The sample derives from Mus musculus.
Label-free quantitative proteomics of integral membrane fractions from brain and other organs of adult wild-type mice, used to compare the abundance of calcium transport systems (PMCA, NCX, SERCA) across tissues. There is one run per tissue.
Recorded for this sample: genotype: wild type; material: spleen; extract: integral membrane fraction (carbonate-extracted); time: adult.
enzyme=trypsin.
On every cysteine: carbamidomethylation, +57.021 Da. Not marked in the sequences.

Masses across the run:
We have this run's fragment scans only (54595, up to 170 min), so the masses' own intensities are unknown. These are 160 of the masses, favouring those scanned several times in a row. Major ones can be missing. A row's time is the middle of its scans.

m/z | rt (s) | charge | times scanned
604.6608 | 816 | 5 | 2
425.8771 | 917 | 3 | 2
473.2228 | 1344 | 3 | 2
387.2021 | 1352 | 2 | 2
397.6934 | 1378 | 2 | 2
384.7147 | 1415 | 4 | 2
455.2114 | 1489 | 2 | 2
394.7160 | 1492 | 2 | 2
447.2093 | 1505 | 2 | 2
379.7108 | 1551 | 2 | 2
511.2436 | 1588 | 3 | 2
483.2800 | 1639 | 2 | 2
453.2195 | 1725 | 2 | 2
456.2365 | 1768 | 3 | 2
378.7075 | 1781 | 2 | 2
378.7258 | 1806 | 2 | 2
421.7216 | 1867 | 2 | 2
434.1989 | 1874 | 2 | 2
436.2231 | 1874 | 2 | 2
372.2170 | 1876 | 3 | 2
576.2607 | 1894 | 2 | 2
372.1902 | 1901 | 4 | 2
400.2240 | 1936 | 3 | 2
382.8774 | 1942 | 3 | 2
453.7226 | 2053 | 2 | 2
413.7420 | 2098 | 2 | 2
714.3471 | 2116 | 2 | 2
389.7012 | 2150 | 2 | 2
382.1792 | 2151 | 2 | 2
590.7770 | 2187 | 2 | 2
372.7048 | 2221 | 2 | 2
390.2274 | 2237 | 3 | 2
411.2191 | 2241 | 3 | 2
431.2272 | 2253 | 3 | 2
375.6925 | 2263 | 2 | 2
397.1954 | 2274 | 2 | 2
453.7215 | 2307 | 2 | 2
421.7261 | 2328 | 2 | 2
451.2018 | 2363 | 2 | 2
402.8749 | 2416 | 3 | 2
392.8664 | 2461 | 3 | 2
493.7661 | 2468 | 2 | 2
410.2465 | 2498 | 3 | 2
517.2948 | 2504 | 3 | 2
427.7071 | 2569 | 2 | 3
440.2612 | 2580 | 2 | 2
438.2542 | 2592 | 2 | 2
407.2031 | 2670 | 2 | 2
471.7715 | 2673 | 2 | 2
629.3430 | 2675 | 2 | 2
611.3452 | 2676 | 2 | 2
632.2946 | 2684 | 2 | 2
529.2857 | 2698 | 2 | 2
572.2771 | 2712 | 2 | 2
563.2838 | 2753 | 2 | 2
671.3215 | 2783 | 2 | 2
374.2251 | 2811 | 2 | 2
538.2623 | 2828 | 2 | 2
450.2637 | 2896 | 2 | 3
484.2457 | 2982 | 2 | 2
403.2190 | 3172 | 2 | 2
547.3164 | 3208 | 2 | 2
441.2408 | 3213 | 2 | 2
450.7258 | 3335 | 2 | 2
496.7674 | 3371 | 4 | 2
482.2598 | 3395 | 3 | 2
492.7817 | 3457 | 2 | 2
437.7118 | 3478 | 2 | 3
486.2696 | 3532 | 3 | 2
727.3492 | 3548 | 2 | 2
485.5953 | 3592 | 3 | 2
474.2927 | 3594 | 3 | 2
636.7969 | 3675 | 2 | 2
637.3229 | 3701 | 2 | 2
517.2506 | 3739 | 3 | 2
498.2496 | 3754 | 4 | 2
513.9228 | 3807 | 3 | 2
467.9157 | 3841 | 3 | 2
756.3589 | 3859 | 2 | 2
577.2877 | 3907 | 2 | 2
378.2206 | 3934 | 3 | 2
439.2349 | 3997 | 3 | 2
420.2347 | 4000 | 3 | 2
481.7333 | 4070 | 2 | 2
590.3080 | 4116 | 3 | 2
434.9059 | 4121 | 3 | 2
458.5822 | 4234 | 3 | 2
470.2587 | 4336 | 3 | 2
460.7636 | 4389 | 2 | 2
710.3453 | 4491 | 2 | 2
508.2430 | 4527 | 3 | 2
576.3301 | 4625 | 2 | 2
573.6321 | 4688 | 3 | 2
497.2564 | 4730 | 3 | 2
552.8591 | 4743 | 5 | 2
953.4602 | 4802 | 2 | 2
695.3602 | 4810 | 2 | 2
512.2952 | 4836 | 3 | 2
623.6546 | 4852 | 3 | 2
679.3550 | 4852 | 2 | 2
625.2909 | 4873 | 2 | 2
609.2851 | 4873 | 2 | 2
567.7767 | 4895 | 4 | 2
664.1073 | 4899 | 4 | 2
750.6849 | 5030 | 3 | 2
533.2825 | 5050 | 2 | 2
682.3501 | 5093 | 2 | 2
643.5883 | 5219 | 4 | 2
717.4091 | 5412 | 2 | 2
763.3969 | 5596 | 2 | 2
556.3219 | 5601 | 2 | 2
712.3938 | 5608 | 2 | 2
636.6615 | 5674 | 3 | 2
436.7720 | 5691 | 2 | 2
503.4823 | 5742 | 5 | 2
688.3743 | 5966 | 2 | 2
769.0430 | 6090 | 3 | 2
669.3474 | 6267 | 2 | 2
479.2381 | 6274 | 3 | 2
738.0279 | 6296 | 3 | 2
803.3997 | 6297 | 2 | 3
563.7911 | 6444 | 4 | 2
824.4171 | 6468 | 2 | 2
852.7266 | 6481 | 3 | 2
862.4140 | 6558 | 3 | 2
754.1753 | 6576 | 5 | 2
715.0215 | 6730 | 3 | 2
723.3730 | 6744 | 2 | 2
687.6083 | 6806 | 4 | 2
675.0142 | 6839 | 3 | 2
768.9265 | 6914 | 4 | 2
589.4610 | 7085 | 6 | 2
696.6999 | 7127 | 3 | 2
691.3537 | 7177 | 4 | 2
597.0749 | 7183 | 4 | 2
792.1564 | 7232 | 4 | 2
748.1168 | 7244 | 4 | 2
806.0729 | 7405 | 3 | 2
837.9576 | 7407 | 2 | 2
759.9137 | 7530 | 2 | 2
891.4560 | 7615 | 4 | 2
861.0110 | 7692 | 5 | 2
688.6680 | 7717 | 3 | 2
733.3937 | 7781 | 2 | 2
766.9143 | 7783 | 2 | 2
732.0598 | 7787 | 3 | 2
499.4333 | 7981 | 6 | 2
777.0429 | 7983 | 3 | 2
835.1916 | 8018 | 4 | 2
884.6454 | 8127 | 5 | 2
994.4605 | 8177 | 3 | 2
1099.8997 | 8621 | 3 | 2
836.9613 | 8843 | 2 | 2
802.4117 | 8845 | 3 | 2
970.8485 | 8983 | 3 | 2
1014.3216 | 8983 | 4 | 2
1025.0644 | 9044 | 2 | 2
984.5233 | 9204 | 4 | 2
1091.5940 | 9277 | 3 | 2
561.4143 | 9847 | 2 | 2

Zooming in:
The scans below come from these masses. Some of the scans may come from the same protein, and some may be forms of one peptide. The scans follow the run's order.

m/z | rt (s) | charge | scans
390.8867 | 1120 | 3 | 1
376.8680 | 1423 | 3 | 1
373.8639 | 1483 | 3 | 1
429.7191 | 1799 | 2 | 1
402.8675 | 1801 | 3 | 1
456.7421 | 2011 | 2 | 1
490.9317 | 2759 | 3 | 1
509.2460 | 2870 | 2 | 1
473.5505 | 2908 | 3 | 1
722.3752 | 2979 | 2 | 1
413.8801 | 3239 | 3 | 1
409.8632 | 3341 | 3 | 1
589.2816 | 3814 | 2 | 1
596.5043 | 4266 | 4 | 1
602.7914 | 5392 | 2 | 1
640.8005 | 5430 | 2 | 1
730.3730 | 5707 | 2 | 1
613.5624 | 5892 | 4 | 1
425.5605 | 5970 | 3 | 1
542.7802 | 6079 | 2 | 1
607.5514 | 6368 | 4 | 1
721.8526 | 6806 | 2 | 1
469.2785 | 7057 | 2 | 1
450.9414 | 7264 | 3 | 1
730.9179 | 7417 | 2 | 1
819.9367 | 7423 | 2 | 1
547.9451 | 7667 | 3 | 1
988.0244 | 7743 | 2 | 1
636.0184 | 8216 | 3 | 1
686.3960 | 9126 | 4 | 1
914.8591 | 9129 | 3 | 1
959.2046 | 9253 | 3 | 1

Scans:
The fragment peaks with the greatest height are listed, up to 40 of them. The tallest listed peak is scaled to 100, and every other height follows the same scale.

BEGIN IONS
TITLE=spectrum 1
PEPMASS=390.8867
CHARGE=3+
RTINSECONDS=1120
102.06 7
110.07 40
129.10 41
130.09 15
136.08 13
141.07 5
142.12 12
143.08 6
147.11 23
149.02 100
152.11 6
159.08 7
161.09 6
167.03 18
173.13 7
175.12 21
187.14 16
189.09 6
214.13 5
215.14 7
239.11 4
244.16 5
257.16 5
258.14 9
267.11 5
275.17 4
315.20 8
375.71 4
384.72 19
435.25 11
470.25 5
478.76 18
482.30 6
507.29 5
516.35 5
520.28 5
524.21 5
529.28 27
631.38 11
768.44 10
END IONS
Interpretation: LTSTHDKLQK (99%)
Annotated peaks: 129.10 = y(1)-H2O, 110.07 = immonium H, 529.28 = y(9)++, 147.11 = y(1), 384.72 = y(6)++, 478.76 = y(8)++, 187.14 = a(2), 130.09 = y(1)-NH3, 631.38 = y(5), 435.25 = y(7)++, 768.44 = y(6), 258.14 = y(2)-NH3, 215.14 = b(2), 189.09 = int(TS), 161.09 = int(TS-CO), 516.35 = y(4), 257.16 = y(2)-H2O, 470.25 = y(8)-NH3++, 520.28 = y(9)-H2O++, 275.17 = y(2), 239.11 = int(TH), 375.71 = y(6)-H2O++

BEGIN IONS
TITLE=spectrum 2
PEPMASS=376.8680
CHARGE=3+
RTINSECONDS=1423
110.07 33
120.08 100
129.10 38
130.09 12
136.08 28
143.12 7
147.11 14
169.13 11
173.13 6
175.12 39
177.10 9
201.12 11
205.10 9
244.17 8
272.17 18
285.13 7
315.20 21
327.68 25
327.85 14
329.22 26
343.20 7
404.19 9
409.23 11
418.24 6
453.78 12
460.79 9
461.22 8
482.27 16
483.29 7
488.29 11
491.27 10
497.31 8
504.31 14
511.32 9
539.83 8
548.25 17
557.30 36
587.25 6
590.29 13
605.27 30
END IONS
Interpretation: FHDLQGQKR (65%) or TGAFPPPQGQK isolated at M+1 (25%)
More than one sequence is compatible with the scan.
Annotated peaks, assuming the first: 120.08 = immonium F, 175.12 = y(1), 110.07 = immonium H, 327.85 = y(8)+++, 488.29 = y(4), 491.27 = y(8)++, 285.13 = b(2)

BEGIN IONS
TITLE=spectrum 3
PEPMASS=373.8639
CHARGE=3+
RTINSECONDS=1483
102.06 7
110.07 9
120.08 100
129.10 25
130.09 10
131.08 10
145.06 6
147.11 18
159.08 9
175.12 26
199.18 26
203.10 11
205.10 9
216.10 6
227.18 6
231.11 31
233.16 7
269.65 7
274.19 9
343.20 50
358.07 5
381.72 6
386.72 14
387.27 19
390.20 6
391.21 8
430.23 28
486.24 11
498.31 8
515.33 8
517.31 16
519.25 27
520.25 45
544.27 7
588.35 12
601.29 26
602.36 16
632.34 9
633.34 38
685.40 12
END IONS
Interpretation: EFASPGQQKK (90%)
Annotated peaks: 120.08 = immonium F, 343.20 = y(6)++, 129.10 = y(1)-H2O, 147.11 = y(1), 386.72 = y(7)++, 685.40 = y(6), 588.35 = y(5), 130.09 = y(1)-NH3, 102.06 = a(1)

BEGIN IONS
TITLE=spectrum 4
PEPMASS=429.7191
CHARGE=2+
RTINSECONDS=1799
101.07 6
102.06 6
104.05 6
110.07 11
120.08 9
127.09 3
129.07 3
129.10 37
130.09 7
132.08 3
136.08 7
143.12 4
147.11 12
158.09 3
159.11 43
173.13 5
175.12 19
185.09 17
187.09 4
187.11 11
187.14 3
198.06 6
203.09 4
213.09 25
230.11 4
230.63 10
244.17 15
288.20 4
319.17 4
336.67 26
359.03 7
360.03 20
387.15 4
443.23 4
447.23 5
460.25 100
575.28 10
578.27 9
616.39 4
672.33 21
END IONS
Interpretation: SVPDPSTR (98%)
Annotated peaks: 460.25 = y(4), 159.11 = a(2), 336.67 = y(6)++, 213.09 = int(PD), 672.33 = y(6), 175.12 = y(1), 185.09 = int(PS), 187.11 = b(2), 575.28 = y(5), 230.63 = y(4)++, 443.23 = y(4)-NH3, 158.09 = y(1)-NH3

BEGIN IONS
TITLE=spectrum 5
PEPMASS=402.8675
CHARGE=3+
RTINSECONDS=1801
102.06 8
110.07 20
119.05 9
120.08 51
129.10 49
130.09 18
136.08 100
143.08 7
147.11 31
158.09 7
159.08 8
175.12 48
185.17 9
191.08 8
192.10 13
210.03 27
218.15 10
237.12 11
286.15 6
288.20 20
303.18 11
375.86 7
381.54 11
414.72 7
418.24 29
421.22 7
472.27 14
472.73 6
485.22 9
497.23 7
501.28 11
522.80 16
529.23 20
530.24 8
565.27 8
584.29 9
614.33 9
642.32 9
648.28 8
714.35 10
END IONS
Interpretation: ERENLM(+15.99)GSVR (99%)
Annotated peaks: 175.12 = y(1), 418.24 = y(4), 529.23 = b(4), 381.54 = p-CH4SO+++, 614.33 = a(5), 642.32 = b(5), 565.27 = y(5), 102.06 = a(1), 158.09 = y(1)-NH3, 286.15 = b(2)

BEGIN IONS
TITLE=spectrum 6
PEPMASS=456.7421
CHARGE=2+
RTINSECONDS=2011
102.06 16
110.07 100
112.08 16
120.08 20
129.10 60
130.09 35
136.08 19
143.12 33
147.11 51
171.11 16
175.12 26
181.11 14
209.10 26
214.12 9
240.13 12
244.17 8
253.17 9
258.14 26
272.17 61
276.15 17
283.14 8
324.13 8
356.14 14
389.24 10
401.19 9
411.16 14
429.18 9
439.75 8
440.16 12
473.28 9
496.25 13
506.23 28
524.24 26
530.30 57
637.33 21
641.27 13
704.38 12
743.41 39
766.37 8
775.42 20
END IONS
Interpretation: HADSILEK (99%)
Annotated peaks: 110.07 = immonium H, 129.10 = y(1)-H2O, 147.11 = y(1), 130.09 = y(1)-NH3, 506.23 = b(5)-H2O, 258.14 = y(2)-H2O, 524.24 = b(5), 209.10 = b(2), 637.33 = b(6), 775.42 = y(7), 276.15 = y(2), 102.06 = immonium E, 181.11 = a(2), 411.16 = b(4), 496.25 = a(5), 704.38 = y(6), 389.24 = y(3), 324.13 = b(3), 766.37 = b(7)

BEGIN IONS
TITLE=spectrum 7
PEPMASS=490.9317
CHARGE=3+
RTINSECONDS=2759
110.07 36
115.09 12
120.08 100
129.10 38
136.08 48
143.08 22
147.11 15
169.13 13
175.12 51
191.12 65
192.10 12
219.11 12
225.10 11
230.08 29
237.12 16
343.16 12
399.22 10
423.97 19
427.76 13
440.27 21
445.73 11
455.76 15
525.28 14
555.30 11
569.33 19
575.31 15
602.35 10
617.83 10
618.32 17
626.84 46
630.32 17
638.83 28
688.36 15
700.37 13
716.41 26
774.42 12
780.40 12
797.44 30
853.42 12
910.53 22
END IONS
Interpretation: AFDNIINKDHKR (99%)
Annotated peaks: 120.08 = immonium F, 191.12 = a(2), 175.12 = y(1), 626.84 = y(10)++, 110.07 = immonium H, 797.44 = y(6), 230.08 = int(DN), 910.53 = y(7), 440.27 = y(3), 569.33 = y(9)++, 618.32 = y(10)-NH3++, 455.76 = y(7)++, 700.37 = y(11)++, 219.11 = b(2), 343.16 = int(DNI), 555.30 = y(4), 617.83 = y(10)-H2O++, 399.22 = y(6)++

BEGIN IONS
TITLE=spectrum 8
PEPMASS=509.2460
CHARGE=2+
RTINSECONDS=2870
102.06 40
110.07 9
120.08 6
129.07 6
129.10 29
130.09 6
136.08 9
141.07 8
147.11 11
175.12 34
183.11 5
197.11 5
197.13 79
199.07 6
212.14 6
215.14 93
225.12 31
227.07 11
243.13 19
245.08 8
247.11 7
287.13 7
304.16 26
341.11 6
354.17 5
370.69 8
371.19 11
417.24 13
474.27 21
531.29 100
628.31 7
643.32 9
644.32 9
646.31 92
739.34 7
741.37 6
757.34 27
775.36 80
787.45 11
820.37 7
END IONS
Interpretation: ELEDGGLER (99%)
Annotated peaks: 531.29 = y(5), 215.14 = a(2), 646.31 = y(6), 775.36 = y(7), 102.06 = a(1), 175.12 = y(1), 225.12 = b(2)-H2O, 757.34 = y(7)-H2O, 304.16 = y(2), 474.27 = y(4), 243.13 = b(2), 417.24 = y(3), 227.07 = int(ED-H2O), 245.08 = int(ED), 628.31 = y(6)-H2O, 287.13 = y(2)-NH3, 354.17 = b(3)-H2O

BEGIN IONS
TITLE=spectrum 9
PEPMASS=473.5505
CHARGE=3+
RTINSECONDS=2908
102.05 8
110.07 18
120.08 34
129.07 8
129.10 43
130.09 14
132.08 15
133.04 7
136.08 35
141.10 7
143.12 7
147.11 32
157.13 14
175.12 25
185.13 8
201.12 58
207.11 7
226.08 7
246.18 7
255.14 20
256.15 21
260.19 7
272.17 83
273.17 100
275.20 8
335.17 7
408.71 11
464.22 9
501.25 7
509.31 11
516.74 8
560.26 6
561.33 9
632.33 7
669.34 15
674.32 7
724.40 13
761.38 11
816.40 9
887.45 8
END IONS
Interpretation: NQGSSEFCSFKK (99%)
Annotated peaks: 129.10 = y(1)-H2O, 120.08 = immonium F, 147.11 = y(1), 669.34 = y(5), 130.09 = y(1)-NH3, 509.31 = y(4), 408.71 = y(6)++, 816.40 = y(6), 464.22 = y(7)-H2O++, 102.05 = immonium E, 516.74 = y(8)++, 275.20 = y(2), 226.08 = b(2)-NH3, 335.17 = y(5)++, 133.04 = immonium C(cam), 560.26 = y(9)++

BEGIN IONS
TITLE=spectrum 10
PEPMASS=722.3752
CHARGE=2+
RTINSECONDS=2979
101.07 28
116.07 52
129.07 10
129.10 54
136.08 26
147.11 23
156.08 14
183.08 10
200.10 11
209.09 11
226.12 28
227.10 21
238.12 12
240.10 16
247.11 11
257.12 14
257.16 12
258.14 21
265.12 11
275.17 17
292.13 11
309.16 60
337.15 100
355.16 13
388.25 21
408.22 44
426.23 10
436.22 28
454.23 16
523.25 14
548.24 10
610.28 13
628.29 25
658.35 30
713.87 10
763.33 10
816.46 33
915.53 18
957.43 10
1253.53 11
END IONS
Interpretation: (-17.03)-QSSDKVSNQVLQK (99%)
Annotated peaks: 129.10 = y(1)-H2O, 816.46 = y(7), 658.35 = y(12)-NH3++, 101.07 = immonium Q, 628.29 = b(6), 147.11 = y(1), 258.14 = y(2)-NH3, 388.25 = y(3), 915.53 = y(8), 275.17 = y(2), 257.16 = y(2)-H2O, 713.87 = p-NH3++, 957.43 = b(9)

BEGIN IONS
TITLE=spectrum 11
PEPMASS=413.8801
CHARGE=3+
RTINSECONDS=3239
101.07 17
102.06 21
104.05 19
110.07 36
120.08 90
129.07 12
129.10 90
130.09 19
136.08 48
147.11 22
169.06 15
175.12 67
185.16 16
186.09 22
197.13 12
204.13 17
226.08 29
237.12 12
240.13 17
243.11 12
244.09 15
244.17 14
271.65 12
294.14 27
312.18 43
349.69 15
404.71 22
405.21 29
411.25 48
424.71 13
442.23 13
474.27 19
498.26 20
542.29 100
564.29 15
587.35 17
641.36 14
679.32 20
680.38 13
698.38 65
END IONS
Interpretation: ENLGQGVMVHR (99%)
Annotated peaks: 542.29 = y(4), 175.12 = y(1), 698.38 = y(6), 411.25 = y(3), 312.18 = y(2), 110.07 = immonium H, 226.08 = b(2)-H2O, 405.21 = y(7)-NH3++, 186.09 = int(GQ), 102.06 = a(1), 104.05 = immonium M, 101.07 = immonium Q, 349.69 = y(6)++, 244.09 = b(2), 641.36 = y(5), 442.23 = y(8)++, 271.65 = y(4)++, 243.11 = int(GQG)

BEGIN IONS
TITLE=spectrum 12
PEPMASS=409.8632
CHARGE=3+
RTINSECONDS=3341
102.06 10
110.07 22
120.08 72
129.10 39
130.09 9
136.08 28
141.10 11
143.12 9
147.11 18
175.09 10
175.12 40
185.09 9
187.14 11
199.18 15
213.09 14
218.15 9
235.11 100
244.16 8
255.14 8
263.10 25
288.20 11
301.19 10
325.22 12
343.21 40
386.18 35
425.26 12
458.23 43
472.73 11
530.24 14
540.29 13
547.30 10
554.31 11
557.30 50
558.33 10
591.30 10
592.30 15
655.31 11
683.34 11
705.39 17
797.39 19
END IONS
Interpretation: APDFNEEHLR (99%)
Annotated peaks: 120.08 = immonium F, 175.12 = y(1), 386.18 = y(9)+++, 110.07 = immonium H, 797.39 = y(6), 530.24 = y(8)++, 425.26 = y(3), 554.31 = y(4), 141.10 = a(2), 472.73 = y(7)++, 683.34 = y(5), 288.20 = y(2), 102.06 = immonium E

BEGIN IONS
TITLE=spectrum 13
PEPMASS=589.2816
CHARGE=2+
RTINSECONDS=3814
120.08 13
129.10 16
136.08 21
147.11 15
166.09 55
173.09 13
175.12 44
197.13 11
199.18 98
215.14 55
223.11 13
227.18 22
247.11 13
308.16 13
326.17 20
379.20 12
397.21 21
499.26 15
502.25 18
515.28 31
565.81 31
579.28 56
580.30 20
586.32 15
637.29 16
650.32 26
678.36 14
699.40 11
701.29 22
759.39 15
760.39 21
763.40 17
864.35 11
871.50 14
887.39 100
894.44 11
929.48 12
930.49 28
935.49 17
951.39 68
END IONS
Interpretation: LISYSYM(+15.99)ER (99%)
Annotated peaks: 887.39 = y(7)-CH4SO, 199.18 = a(2), 951.39 = y(7), 175.12 = y(1), 227.18 = b(2), 701.29 = y(5), 136.08 = immonium Y, 637.29 = y(5)-CH4SO, 864.35 = y(6)

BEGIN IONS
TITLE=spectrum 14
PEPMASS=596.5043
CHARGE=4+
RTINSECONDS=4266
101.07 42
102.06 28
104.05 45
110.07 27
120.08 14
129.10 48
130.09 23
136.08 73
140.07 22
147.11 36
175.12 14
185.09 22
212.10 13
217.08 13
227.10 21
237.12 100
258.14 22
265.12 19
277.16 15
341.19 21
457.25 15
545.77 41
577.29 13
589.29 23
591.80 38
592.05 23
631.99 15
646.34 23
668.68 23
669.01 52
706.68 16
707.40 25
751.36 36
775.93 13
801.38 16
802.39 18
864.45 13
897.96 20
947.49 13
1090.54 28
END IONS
Interpretation: TYSECEDGTYSPEISWHHGK (90%)
Annotated peaks: 237.12 = a(2), 136.08 = immonium Y, 129.10 = y(1)-H2O, 545.77 = y(9)++, 751.36 = y(6), 147.11 = y(1), 102.06 = immonium E, 1090.54 = y(9), 110.07 = immonium H, 130.09 = y(1)-NH3, 589.29 = y(10)++, 185.09 = int(SP), 227.10 = int(PE), 341.19 = y(3), 265.12 = b(2), 864.45 = y(7), 217.08 = int(SE)

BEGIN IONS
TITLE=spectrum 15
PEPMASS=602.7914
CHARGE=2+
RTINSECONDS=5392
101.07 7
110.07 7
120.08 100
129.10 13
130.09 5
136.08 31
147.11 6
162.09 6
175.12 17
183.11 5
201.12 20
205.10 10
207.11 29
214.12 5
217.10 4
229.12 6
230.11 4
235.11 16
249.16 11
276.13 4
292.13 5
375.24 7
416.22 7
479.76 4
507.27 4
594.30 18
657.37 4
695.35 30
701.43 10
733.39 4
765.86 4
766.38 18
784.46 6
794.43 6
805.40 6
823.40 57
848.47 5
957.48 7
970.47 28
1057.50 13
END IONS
Interpretation: FSFGATSNFAR (99%)
Annotated peaks: 120.08 = immonium F, 823.40 = y(8), 695.35 = y(6), 207.11 = a(2), 970.47 = y(9), 766.38 = y(7), 594.30 = y(5), 175.12 = y(1), 235.11 = b(2), 1057.50 = y(10), 205.10 = int(FG), 805.40 = y(8)-H2O, 292.13 = int(SFG), 230.11 = int(GAT), 217.10 = b(2)-H2O, 507.27 = y(4), 276.13 = int(FGA)

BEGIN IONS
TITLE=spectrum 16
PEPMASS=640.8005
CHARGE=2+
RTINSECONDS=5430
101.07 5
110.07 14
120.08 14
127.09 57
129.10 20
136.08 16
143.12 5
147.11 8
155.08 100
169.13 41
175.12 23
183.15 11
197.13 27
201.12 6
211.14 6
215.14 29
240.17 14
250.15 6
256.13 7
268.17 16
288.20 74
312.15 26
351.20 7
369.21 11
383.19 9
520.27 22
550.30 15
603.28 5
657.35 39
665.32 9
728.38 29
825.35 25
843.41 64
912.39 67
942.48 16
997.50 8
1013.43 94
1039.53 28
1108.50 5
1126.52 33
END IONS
Interpretation: GPLTSCDFDLR (99%)
Annotated peaks: 155.08 = b(2), 1013.43 = y(8), 288.20 = y(2), 912.39 = y(7), 127.09 = a(2), 1126.52 = y(9), 215.14 = int(LT), 197.13 = int(LT-H2O), 825.35 = y(6), 175.12 = y(1), 268.17 = b(3), 550.30 = y(4), 240.17 = a(3), 120.08 = immonium F, 183.15 = int(PL-CO), 369.21 = b(4), 665.32 = y(5), 351.20 = b(4)-H2O, 211.14 = int(PL), 250.15 = b(3)-H2O, 603.28 = y(10)-H2O++, 1108.50 = y(9)-H2O
Probable co-eluting peptide: EIPVDAPWQAR, charge 2, m/z 641.33; its peaks: 657.35 = y(5), 728.38 = y(6), 843.41 = y(7), 942.48 = y(8), 1039.53 = y(9)

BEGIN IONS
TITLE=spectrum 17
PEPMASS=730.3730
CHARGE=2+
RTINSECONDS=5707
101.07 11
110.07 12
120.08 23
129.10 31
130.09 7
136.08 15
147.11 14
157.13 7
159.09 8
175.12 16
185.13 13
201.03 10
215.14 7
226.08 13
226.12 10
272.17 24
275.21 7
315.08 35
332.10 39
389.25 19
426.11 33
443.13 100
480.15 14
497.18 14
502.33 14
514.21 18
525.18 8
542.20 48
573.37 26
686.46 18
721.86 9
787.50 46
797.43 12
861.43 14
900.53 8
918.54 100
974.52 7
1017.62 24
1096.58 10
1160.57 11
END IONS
Interpretation: WIADLPSM(+15.99)QLNR (55%)
Annotated peaks: 272.17 = a(2), 175.12 = y(1), 861.43 = y(7), 797.43 = y(7)-CH4SO, 1160.57 = y(10), 101.07 = immonium Q, 1096.58 = y(10)-CH4SO, 721.86 = p-NH3++, 159.09 = immonium W, 974.52 = y(8)

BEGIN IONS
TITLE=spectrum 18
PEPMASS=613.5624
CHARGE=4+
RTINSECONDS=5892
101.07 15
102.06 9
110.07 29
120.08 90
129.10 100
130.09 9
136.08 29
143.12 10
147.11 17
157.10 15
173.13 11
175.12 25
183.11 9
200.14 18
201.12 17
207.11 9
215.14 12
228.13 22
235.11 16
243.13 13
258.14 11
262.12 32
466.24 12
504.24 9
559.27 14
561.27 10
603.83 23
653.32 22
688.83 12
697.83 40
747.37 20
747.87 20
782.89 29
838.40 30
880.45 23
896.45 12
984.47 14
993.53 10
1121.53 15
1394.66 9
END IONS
Interpretation: GVFNIEVQAVSSVHTQDNHLEK (90%)
Annotated peaks: 129.10 = a(2), 120.08 = immonium F, 697.83 = y(12)++, 262.12 = int(FN), 838.40 = y(15)-NH3++, 110.07 = immonium H, 782.89 = y(14)++, 228.13 = int(NI), 747.87 = y(13)++ iso1, 747.37 = y(13)++, 200.14 = int(NI-CO), 147.11 = y(1), 157.10 = b(2), 101.07 = immonium Q, 1121.53 = y(9), 984.47 = y(8), 243.13 = int(IE), 215.14 = int(IE-CO), 466.24 = int(VHTQ), 896.45 = y(16)++, 688.83 = y(12)-H2O++, 258.14 = y(2)-H2O, 561.27 = y(9)++, 1394.66 = y(12), 130.09 = y(1)-NH3, 504.24 = int(FNIE), 102.06 = immonium E

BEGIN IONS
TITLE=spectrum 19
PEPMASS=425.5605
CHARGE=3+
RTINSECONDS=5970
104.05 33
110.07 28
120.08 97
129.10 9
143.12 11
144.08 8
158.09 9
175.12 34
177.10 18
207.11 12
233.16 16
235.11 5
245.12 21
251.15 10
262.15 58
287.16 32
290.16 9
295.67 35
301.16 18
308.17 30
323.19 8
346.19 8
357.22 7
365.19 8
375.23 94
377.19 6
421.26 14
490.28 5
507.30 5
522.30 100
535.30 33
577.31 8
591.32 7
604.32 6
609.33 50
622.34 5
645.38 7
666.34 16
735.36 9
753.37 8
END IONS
Interpretation: GLHLNMSFISR (99%)
Annotated peaks: 522.30 = y(4), 120.08 = immonium F, 375.23 = y(3), 262.15 = y(2), 609.33 = y(5), 175.12 = y(1), 535.30 = b(5), 104.05 = immonium M, 308.17 = b(3), 110.07 = immonium H, 245.12 = y(2)-NH3, 666.34 = b(6), 421.26 = b(4), 207.11 = int(SF-CO), 143.12 = a(2), 251.15 = int(LH), 158.09 = y(1)-NH3, 735.36 = b(7)-H2O, 290.16 = b(3)-H2O, 365.19 = int(HLN), 753.37 = b(7), 357.22 = y(3)-H2O, 591.32 = y(5)-H2O, 377.19 = b(7)++, 235.11 = int(SF), 507.30 = a(5)

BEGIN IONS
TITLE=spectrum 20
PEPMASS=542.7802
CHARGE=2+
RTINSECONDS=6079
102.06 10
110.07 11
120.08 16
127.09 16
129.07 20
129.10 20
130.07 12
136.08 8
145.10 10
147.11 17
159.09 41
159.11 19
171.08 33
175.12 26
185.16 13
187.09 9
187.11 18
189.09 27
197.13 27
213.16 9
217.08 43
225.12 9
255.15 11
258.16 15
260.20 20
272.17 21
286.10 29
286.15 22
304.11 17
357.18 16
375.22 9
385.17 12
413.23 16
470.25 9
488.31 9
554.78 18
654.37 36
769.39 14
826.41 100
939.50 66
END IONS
Interpretation: (-17.03)-QLENELDLK (90%)
Annotated peaks: 197.13 = a(2), 260.20 = y(2), 129.10 = y(1)-H2O, 147.11 = y(1), 102.06 = immonium E, 488.31 = y(4), 225.12 = b(2), 375.22 = y(3)
Probable co-eluting peptide: TDSVVWLGDLQTHR, charge 3, m/z 542.95; its peaks: 175.12 = y(1), 217.08 = b(2), 304.11 = b(3), 413.23 = y(3), 654.37 = y(5), 769.39 = y(6), 826.41 = y(7), 939.50 = y(8)

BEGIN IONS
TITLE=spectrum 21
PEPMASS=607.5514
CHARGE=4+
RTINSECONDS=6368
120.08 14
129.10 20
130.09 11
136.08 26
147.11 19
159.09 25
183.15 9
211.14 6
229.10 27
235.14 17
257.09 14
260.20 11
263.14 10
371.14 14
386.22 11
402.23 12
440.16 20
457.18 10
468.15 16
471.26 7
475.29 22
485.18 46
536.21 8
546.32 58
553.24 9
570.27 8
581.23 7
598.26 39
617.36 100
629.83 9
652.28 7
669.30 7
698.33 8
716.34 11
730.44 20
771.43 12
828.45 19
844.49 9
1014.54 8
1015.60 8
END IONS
Interpretation: DKEETLPLEDGWWGPGSKPSAK (90%)
Annotated peaks: 617.36 = y(6), 159.09 = immonium W, 129.10 = y(1)-H2O, 828.45 = y(9), 147.11 = y(1), 771.43 = y(8), 402.23 = y(4), 716.34 = b(6), 130.09 = y(1)-NH3, 386.22 = y(8)++, 1014.54 = y(10), 698.33 = b(6)-H2O

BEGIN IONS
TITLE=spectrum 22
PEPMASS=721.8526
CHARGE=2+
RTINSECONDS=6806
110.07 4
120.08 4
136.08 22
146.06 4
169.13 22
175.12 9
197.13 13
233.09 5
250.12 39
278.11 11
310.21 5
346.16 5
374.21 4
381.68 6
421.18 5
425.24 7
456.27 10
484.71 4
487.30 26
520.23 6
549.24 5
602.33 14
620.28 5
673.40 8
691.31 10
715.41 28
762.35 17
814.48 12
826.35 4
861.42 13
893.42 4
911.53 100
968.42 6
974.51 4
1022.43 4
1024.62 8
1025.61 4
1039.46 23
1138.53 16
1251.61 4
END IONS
Interpretation: IASMFDLTPEYR (60%)
Annotated peaks: 136.08 = immonium Y, 861.42 = b(8)-H2O, 175.12 = y(1), 120.08 = immonium F, 893.42 = y(7)
Probable co-eluting peptide: NYPEGHQAAAVLPVLDLAQR, charge 3, m/z 721.38; its peaks: 278.11 = b(2), 374.21 = y(3), 487.30 = y(4), 602.33 = y(5), 715.41 = y(6), 814.48 = y(7), 826.35 = b(7), 911.53 = y(8), 968.42 = b(9), 1039.46 = b(10), 1138.53 = b(11), 1251.61 = b(12)

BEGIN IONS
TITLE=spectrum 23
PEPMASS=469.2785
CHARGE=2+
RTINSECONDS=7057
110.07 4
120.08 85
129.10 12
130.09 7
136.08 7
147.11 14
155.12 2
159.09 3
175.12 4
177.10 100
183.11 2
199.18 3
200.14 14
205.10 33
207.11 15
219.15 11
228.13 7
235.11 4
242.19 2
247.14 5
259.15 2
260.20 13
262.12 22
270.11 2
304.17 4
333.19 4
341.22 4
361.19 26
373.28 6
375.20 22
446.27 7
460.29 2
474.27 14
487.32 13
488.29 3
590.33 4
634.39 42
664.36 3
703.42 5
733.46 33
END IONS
Interpretation: GFVFNLIK (99%)
Annotated peaks: 177.10 = a(2), 120.08 = immonium F, 634.39 = y(5), 733.46 = y(6), 205.10 = b(2), 361.19 = int(VFN), 375.20 = int(FNL), 262.12 = int(FN), 200.14 = int(NL-CO), 147.11 = y(1), 474.27 = int(VFNL), 487.32 = y(4), 260.20 = y(2), 129.10 = y(1)-H2O, 219.15 = int(FV-CO), 130.09 = y(1)-NH3, 228.13 = int(NL), 373.28 = y(3), 247.14 = int(FV), 341.22 = int(NLI), 304.17 = b(3), 488.29 = int(FNLI), 242.19 = y(2)-H2O

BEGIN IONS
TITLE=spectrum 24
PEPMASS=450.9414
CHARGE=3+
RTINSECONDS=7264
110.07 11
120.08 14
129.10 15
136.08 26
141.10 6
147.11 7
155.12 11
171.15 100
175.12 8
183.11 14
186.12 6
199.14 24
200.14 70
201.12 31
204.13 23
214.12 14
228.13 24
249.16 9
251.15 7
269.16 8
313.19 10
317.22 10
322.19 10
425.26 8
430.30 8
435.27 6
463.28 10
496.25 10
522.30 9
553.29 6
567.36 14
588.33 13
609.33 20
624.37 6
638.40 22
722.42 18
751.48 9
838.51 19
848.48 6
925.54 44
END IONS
Interpretation: VVNLSSIAHLIGK (99%)
Annotated peaks: 171.15 = a(2), 200.14 = int(NL-CO), 925.54 = y(9), 201.12 = int(LS), 199.14 = b(2), 228.13 = int(NL), 204.13 = y(2), 638.40 = y(6), 838.51 = y(8), 129.10 = y(1)-H2O, 183.11 = int(LS-H2O), 567.36 = y(5), 214.12 = int(VN), 110.07 = immonium H, 313.19 = b(3), 463.28 = y(9)++, 317.22 = y(3), 322.19 = int(IAH), 751.48 = y(7), 430.30 = y(4), 147.11 = y(1), 251.15 = int(HL), 435.27 = int(IAHL), 186.12 = y(2)-H2O

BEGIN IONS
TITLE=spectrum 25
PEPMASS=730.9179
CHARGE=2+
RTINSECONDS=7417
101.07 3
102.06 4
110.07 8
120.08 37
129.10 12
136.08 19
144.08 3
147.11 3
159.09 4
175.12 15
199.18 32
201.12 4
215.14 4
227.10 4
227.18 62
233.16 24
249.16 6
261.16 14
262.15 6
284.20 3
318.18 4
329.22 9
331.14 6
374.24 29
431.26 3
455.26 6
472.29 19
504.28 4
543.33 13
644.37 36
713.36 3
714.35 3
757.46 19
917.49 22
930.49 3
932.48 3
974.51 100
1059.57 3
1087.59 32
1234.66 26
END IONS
Interpretation: ILFIGCITAPTVR (99%)
Annotated peaks: 974.51 = y(9), 227.18 = b(2), 120.08 = immonium F, 644.37 = y(6), 1087.59 = y(10), 199.18 = a(2), 374.24 = b(3), 1234.66 = y(11), 233.16 = int(LF-CO), 917.49 = y(8), 757.46 = y(7), 472.29 = y(4), 175.12 = y(1), 261.16 = int(LF), 543.33 = y(5), 331.14 = int(IGC), 455.26 = y(4)-NH3, 201.12 = int(TV), 318.18 = int(FIG), 215.14 = int(IT), 431.26 = int(LFIG)

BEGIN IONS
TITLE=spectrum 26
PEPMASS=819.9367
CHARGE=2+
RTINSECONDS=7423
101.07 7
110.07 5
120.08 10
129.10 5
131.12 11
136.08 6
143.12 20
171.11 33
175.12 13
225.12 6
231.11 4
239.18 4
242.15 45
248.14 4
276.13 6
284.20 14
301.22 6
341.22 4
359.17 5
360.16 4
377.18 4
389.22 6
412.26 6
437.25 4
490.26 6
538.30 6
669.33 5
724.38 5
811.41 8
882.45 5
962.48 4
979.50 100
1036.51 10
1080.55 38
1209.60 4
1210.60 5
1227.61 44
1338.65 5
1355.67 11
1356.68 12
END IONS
Interpretation: AVLQFTPASWTYVR (99%)
Annotated peaks: 979.50 = y(8), 242.15 = int(LQ), 1227.61 = y(10), 1080.55 = y(9), 171.11 = b(2), 143.12 = a(2), 284.20 = b(3), 175.12 = y(1), 1356.68 = y(11) iso1, 1355.67 = y(11), 120.08 = immonium F, 811.41 = y(6), 101.07 = immonium Q, 412.26 = b(4), 490.26 = y(8)++, 389.22 = int(LQF), 136.08 = immonium Y, 538.30 = y(4), 276.13 = int(QF), 669.33 = y(11)-H2O++, 1210.60 = y(10)-NH3, 359.17 = int(QFT-H2O), 724.38 = y(5), 1338.65 = y(11)-NH3, 882.45 = y(7), 962.48 = y(8)-NH3, 377.18 = int(QFT), 437.25 = y(3), 1209.60 = y(10)-H2O, 248.14 = int(QF-CO), 341.22 = int(VLQ)

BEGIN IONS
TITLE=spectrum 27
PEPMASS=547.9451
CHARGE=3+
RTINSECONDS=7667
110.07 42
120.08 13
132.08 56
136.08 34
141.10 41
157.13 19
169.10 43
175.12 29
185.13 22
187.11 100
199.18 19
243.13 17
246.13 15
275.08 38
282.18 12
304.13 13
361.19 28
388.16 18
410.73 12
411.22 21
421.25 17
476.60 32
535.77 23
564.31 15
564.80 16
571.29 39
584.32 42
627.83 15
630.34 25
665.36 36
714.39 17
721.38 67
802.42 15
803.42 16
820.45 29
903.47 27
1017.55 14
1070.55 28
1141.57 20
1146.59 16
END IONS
Interpretation: NCLLASYVHYVFR (99%)
Annotated peaks: 721.38 = y(5), 584.32 = y(4), 110.07 = immonium H, 571.29 = y(9)++, 275.08 = b(2), 136.08 = immonium Y, 175.12 = y(1), 820.45 = y(6), 361.19 = y(5)++, 1070.55 = y(8), 535.77 = y(8)++, 185.13 = int(LA), 1141.57 = y(9), 157.13 = int(LA-CO), 388.16 = b(3), 421.25 = y(3), 803.42 = y(6)-NH3, 627.83 = y(10)++, 120.08 = immonium F, 410.73 = y(6)++
Probable co-eluting peptide: DVPALEITHTFLER, charge 3, m/z 547.63; its peaks: 564.31 = y(4), 665.36 = y(5), 802.42 = y(6), 903.47 = y(7)

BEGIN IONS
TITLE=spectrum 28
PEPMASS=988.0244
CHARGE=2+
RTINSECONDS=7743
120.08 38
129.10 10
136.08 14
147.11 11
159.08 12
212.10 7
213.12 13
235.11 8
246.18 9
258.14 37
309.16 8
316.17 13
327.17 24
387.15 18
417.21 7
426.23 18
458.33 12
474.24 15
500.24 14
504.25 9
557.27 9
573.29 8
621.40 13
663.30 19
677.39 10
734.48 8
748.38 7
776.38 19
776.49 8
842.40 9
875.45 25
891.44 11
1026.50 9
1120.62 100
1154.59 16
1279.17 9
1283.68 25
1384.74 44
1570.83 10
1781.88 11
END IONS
Interpretation: SAVFSVTYPSSDIYLVVK (99%)
Annotated peaks: 1120.62 = y(10), 1384.74 = y(12), 120.08 = immonium F, 258.14 = b(3), 1283.68 = y(11), 663.30 = int(PSSDIY), 387.15 = int(PSSD), 474.24 = b(5)-H2O, 136.08 = immonium Y, 500.24 = int(PSSDI), 621.40 = y(5), 458.33 = y(4), 159.08 = b(2), 147.11 = y(1), 1570.83 = y(14), 129.10 = y(1)-H2O, 246.18 = y(2), 235.11 = int(FS), 734.48 = y(6)

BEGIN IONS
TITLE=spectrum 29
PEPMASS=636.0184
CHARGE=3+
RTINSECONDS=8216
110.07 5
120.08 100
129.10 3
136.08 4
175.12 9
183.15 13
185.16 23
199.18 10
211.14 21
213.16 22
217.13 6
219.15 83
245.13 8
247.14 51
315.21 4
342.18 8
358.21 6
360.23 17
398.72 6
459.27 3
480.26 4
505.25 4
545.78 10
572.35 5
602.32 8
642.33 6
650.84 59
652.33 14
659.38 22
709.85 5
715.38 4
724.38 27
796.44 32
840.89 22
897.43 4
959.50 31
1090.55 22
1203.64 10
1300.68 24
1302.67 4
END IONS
Interpretation: FVLVFPLMYHSLNGIR (99%)
Annotated peaks: 120.08 = immonium F, 219.15 = a(2), 650.84 = y(11)++, 247.14 = b(2), 796.44 = y(7), 959.50 = y(8), 1300.68 = y(11), 185.16 = int(VL-CO), 1090.55 = y(9), 213.16 = int(VL), 659.38 = y(6), 211.14 = int(PL), 360.23 = b(3), 183.15 = int(PL-CO), 1203.64 = y(10), 545.78 = y(9)++, 175.12 = y(1), 342.18 = int(PLM), 602.32 = y(10)++, 245.13 = int(FP), 217.13 = int(FP-CO), 358.21 = int(FPL), 398.72 = y(7)++, 642.33 = y(11)-NH3++, 110.07 = immonium H, 572.35 = y(5), 480.26 = y(8)++, 505.25 = int(PLMY), 136.08 = immonium Y, 459.27 = y(4)

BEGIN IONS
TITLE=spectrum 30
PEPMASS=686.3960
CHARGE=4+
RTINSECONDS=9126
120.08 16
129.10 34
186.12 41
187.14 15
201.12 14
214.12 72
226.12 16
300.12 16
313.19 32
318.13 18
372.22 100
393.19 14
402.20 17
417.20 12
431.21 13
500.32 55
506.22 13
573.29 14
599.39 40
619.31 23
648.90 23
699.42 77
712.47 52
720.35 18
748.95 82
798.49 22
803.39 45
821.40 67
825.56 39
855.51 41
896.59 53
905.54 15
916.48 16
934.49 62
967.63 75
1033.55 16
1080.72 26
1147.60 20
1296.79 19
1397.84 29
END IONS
Interpretation: FKDDITTIVNVVTSEIAALLVKPQK (99%)
Annotated peaks: 372.22 = y(3), 748.95 = y(14)++, 699.42 = y(13)++, 967.63 = y(9), 214.12 = int(VN), 821.40 = b(7), 934.49 = b(8), 500.32 = y(4), 896.59 = y(8), 712.47 = y(6), 803.39 = b(7)-H2O, 855.51 = y(16)++, 186.12 = int(VN-CO), 599.39 = y(5), 825.56 = y(7), 129.10 = y(1)-H2O, 313.19 = int(VNV), 1397.84 = y(13), 1080.72 = y(10), 648.90 = y(12)++, 619.31 = b(5), 798.49 = y(15)++, 1147.60 = b(10), 1296.79 = y(12), 720.35 = b(6), 318.13 = int(TSE), 402.20 = b(7)-H2O++, 1033.55 = b(9), 226.12 = int(PQ), 120.08 = immonium F, 300.12 = int(TSE-H2O), 916.48 = b(8)-H2O, 201.12 = int(VT), 431.21 = int(DITT), 506.22 = b(4), 417.20 = int(VTSE)

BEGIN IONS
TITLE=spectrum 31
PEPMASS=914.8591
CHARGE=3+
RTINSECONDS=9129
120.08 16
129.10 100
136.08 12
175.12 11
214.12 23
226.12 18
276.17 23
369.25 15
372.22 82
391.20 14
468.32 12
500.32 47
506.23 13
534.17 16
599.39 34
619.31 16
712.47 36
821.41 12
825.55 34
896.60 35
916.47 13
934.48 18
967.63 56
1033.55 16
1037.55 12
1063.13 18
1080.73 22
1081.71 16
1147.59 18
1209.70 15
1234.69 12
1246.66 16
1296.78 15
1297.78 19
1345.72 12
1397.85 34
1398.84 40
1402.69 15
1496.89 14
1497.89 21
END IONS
The same neutral mass as scan 30, in a different charge state and at about the same time. Shared peaks include that scan's y(5), y(6), y(7), y(8), y(9), y(10), y(12) and y(13).
Interpretation: FKDDITTIVNVVTSEIAALLVKPQK (99%)
Annotated peaks: 129.10 = y(1)-H2O, 372.22 = y(3), 967.63 = y(9), 500.32 = y(4), 712.47 = y(6), 896.60 = y(8), 825.55 = y(7), 599.39 = y(5), 1397.85 = y(13), 276.17 = b(2), 214.12 = int(VN), 1080.73 = y(10), 1497.89 = y(14) iso1, 1297.78 = y(12) iso1, 1147.59 = b(10), 226.12 = int(PQ), 934.48 = b(8), 1246.66 = b(11), 1033.55 = b(9), 120.08 = immonium F, 619.31 = b(5), 1296.78 = y(12), 369.25 = int(IAAL), 391.20 = b(3), 1496.89 = y(14), 506.23 = b(4), 916.47 = b(8)-H2O, 1234.69 = b(23)++, 821.41 = b(7), 1345.72 = b(12)

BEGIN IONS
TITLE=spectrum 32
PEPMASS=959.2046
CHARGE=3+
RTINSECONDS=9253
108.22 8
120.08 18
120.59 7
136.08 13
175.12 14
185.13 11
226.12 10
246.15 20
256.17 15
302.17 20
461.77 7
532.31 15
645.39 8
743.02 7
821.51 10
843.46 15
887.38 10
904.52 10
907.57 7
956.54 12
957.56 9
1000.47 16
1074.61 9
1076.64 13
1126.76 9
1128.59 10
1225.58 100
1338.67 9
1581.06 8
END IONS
Interpretation: IAALYLPLVGIILDALPQLYDFTDAR isolated at M+1 (90%)
Annotated peaks: 1225.58 = y(10), 246.15 = y(2), 120.08 = immonium F, 1000.47 = y(8), 532.31 = b(5), 256.17 = b(3), 175.12 = y(1), 136.08 = immonium Y, 185.13 = b(2), 887.38 = y(7), 226.12 = int(PQ), 1338.67 = y(11), 645.39 = b(6)

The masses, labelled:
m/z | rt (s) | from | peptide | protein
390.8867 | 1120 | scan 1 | LTSTHDKLQK | Dock8
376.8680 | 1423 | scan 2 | FHDLQGQKR (uncertain) | Rdh12, if the peptide is right
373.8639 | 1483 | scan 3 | EFASPGQQKK | Tmem109
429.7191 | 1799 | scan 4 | SVPDPSTR | Tmem109
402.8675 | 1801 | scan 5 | ERENLM(+15.99)GSVR | Gosr1
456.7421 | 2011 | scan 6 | HADSILEK | Itpr1
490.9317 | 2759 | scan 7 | AFDNIINKDHKR | Dock8
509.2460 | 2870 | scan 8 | ELEDGGLER | Ephx1
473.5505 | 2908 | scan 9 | NQGSSEFCSFKK | Dock8
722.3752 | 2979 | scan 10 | (-17.03)-QSSDKVSNQVLQK | Dock8
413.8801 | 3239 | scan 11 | ENLGQGVMVHR | Ephx1
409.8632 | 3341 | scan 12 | APDFNEEHLR | Dock8
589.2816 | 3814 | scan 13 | LISYSYM(+15.99)ER | Ephx1
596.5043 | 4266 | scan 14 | TYSECEDGTYSPEISWHHGK | Ptdss1
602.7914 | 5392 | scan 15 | FSFGATSNFAR | Dock8
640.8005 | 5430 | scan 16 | GPLTSCDFDLR | Dock8
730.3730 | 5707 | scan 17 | WIADLPSM(+15.99)QLNR (uncertain) | Dock8, if the peptide is right
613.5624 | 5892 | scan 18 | GVFNIEVQAVSSVHTQDNHLEK | Dock8
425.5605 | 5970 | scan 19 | GLHLNMSFISR | Ephx1
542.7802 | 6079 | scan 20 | (-17.03)-QLENELDLK | Gosr1
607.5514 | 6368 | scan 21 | DKEETLPLEDGWWGPGSKPSAK | Ephx1
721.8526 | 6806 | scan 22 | IASMFDLTPEYR (uncertain) | Dock8, if the peptide is right
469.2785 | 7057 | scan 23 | GFVFNLIK | Dock8
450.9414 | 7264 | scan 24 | VVNLSSIAHLIGK | Rdh12
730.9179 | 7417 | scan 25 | ILFIGCITAPTVR | Ptdss1
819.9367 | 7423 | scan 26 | AVLQFTPASWTYVR | Ptdss1
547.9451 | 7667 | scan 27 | NCLLASYVHYVFR | Dock8
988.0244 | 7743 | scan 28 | SAVFSVTYPSSDIYLVVK | Dock8
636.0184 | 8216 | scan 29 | FVLVFPLMYHSLNGIR | Sdhc
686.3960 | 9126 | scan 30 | FKDDITTIVNVVTSEIAALLVKPQK | Dock8
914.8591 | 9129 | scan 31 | FKDDITTIVNVVTSEIAALLVKPQK | Dock8
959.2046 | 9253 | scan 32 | IAALYLPLVGIILDALPQLYDFTDAR isolated at M+1 | Dock8

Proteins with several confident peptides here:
- Scans 1, 7, 9, 10, 12, 15, 16, 18, 23, 27, 28, 30, 31 and 32: 13 peptides of Dedicator of cytokinesis protein 8 (Dock8, Q8C147). These scans cover residues 136-147, 193-203, 332-349, 721-742, 846-858, 1017-1041, 1067-1074, 1212-1237, 1345-1357, 1537-1547, 1563-1572 and 1769-1790 of its 2100 residues. Scans 17 and 22 may belong here too.
- Scans 3 and 4: 2 peptides of Voltage-gated monoatomic cation channel TMEM109 (Tmem109, Q3UBX0). These scans cover residues 38-47 and 178-185 of its 243 residues.
- Scans 5 and 20: 2 peptides of Golgi SNAP receptor complex member 1 (Gosr1, O88630). These scans cover residues 18-26 and 134-143 of its 250 residues.
- Scans 8, 11, 13, 19 and 21: 5 peptides of Epoxide hydrolase 1 (Ephx1, Q9D379). These scans cover residues 22-43, 245-255, 339-347, 376-386 and 420-428 of its 455 residues.
- Scans 14, 25 and 26: 3 peptides of Phosphatidylserine synthase 1 (Ptdss1, Q99LH2). These scans cover residues 263-276, 324-336 and 415-434 of its 473 residues.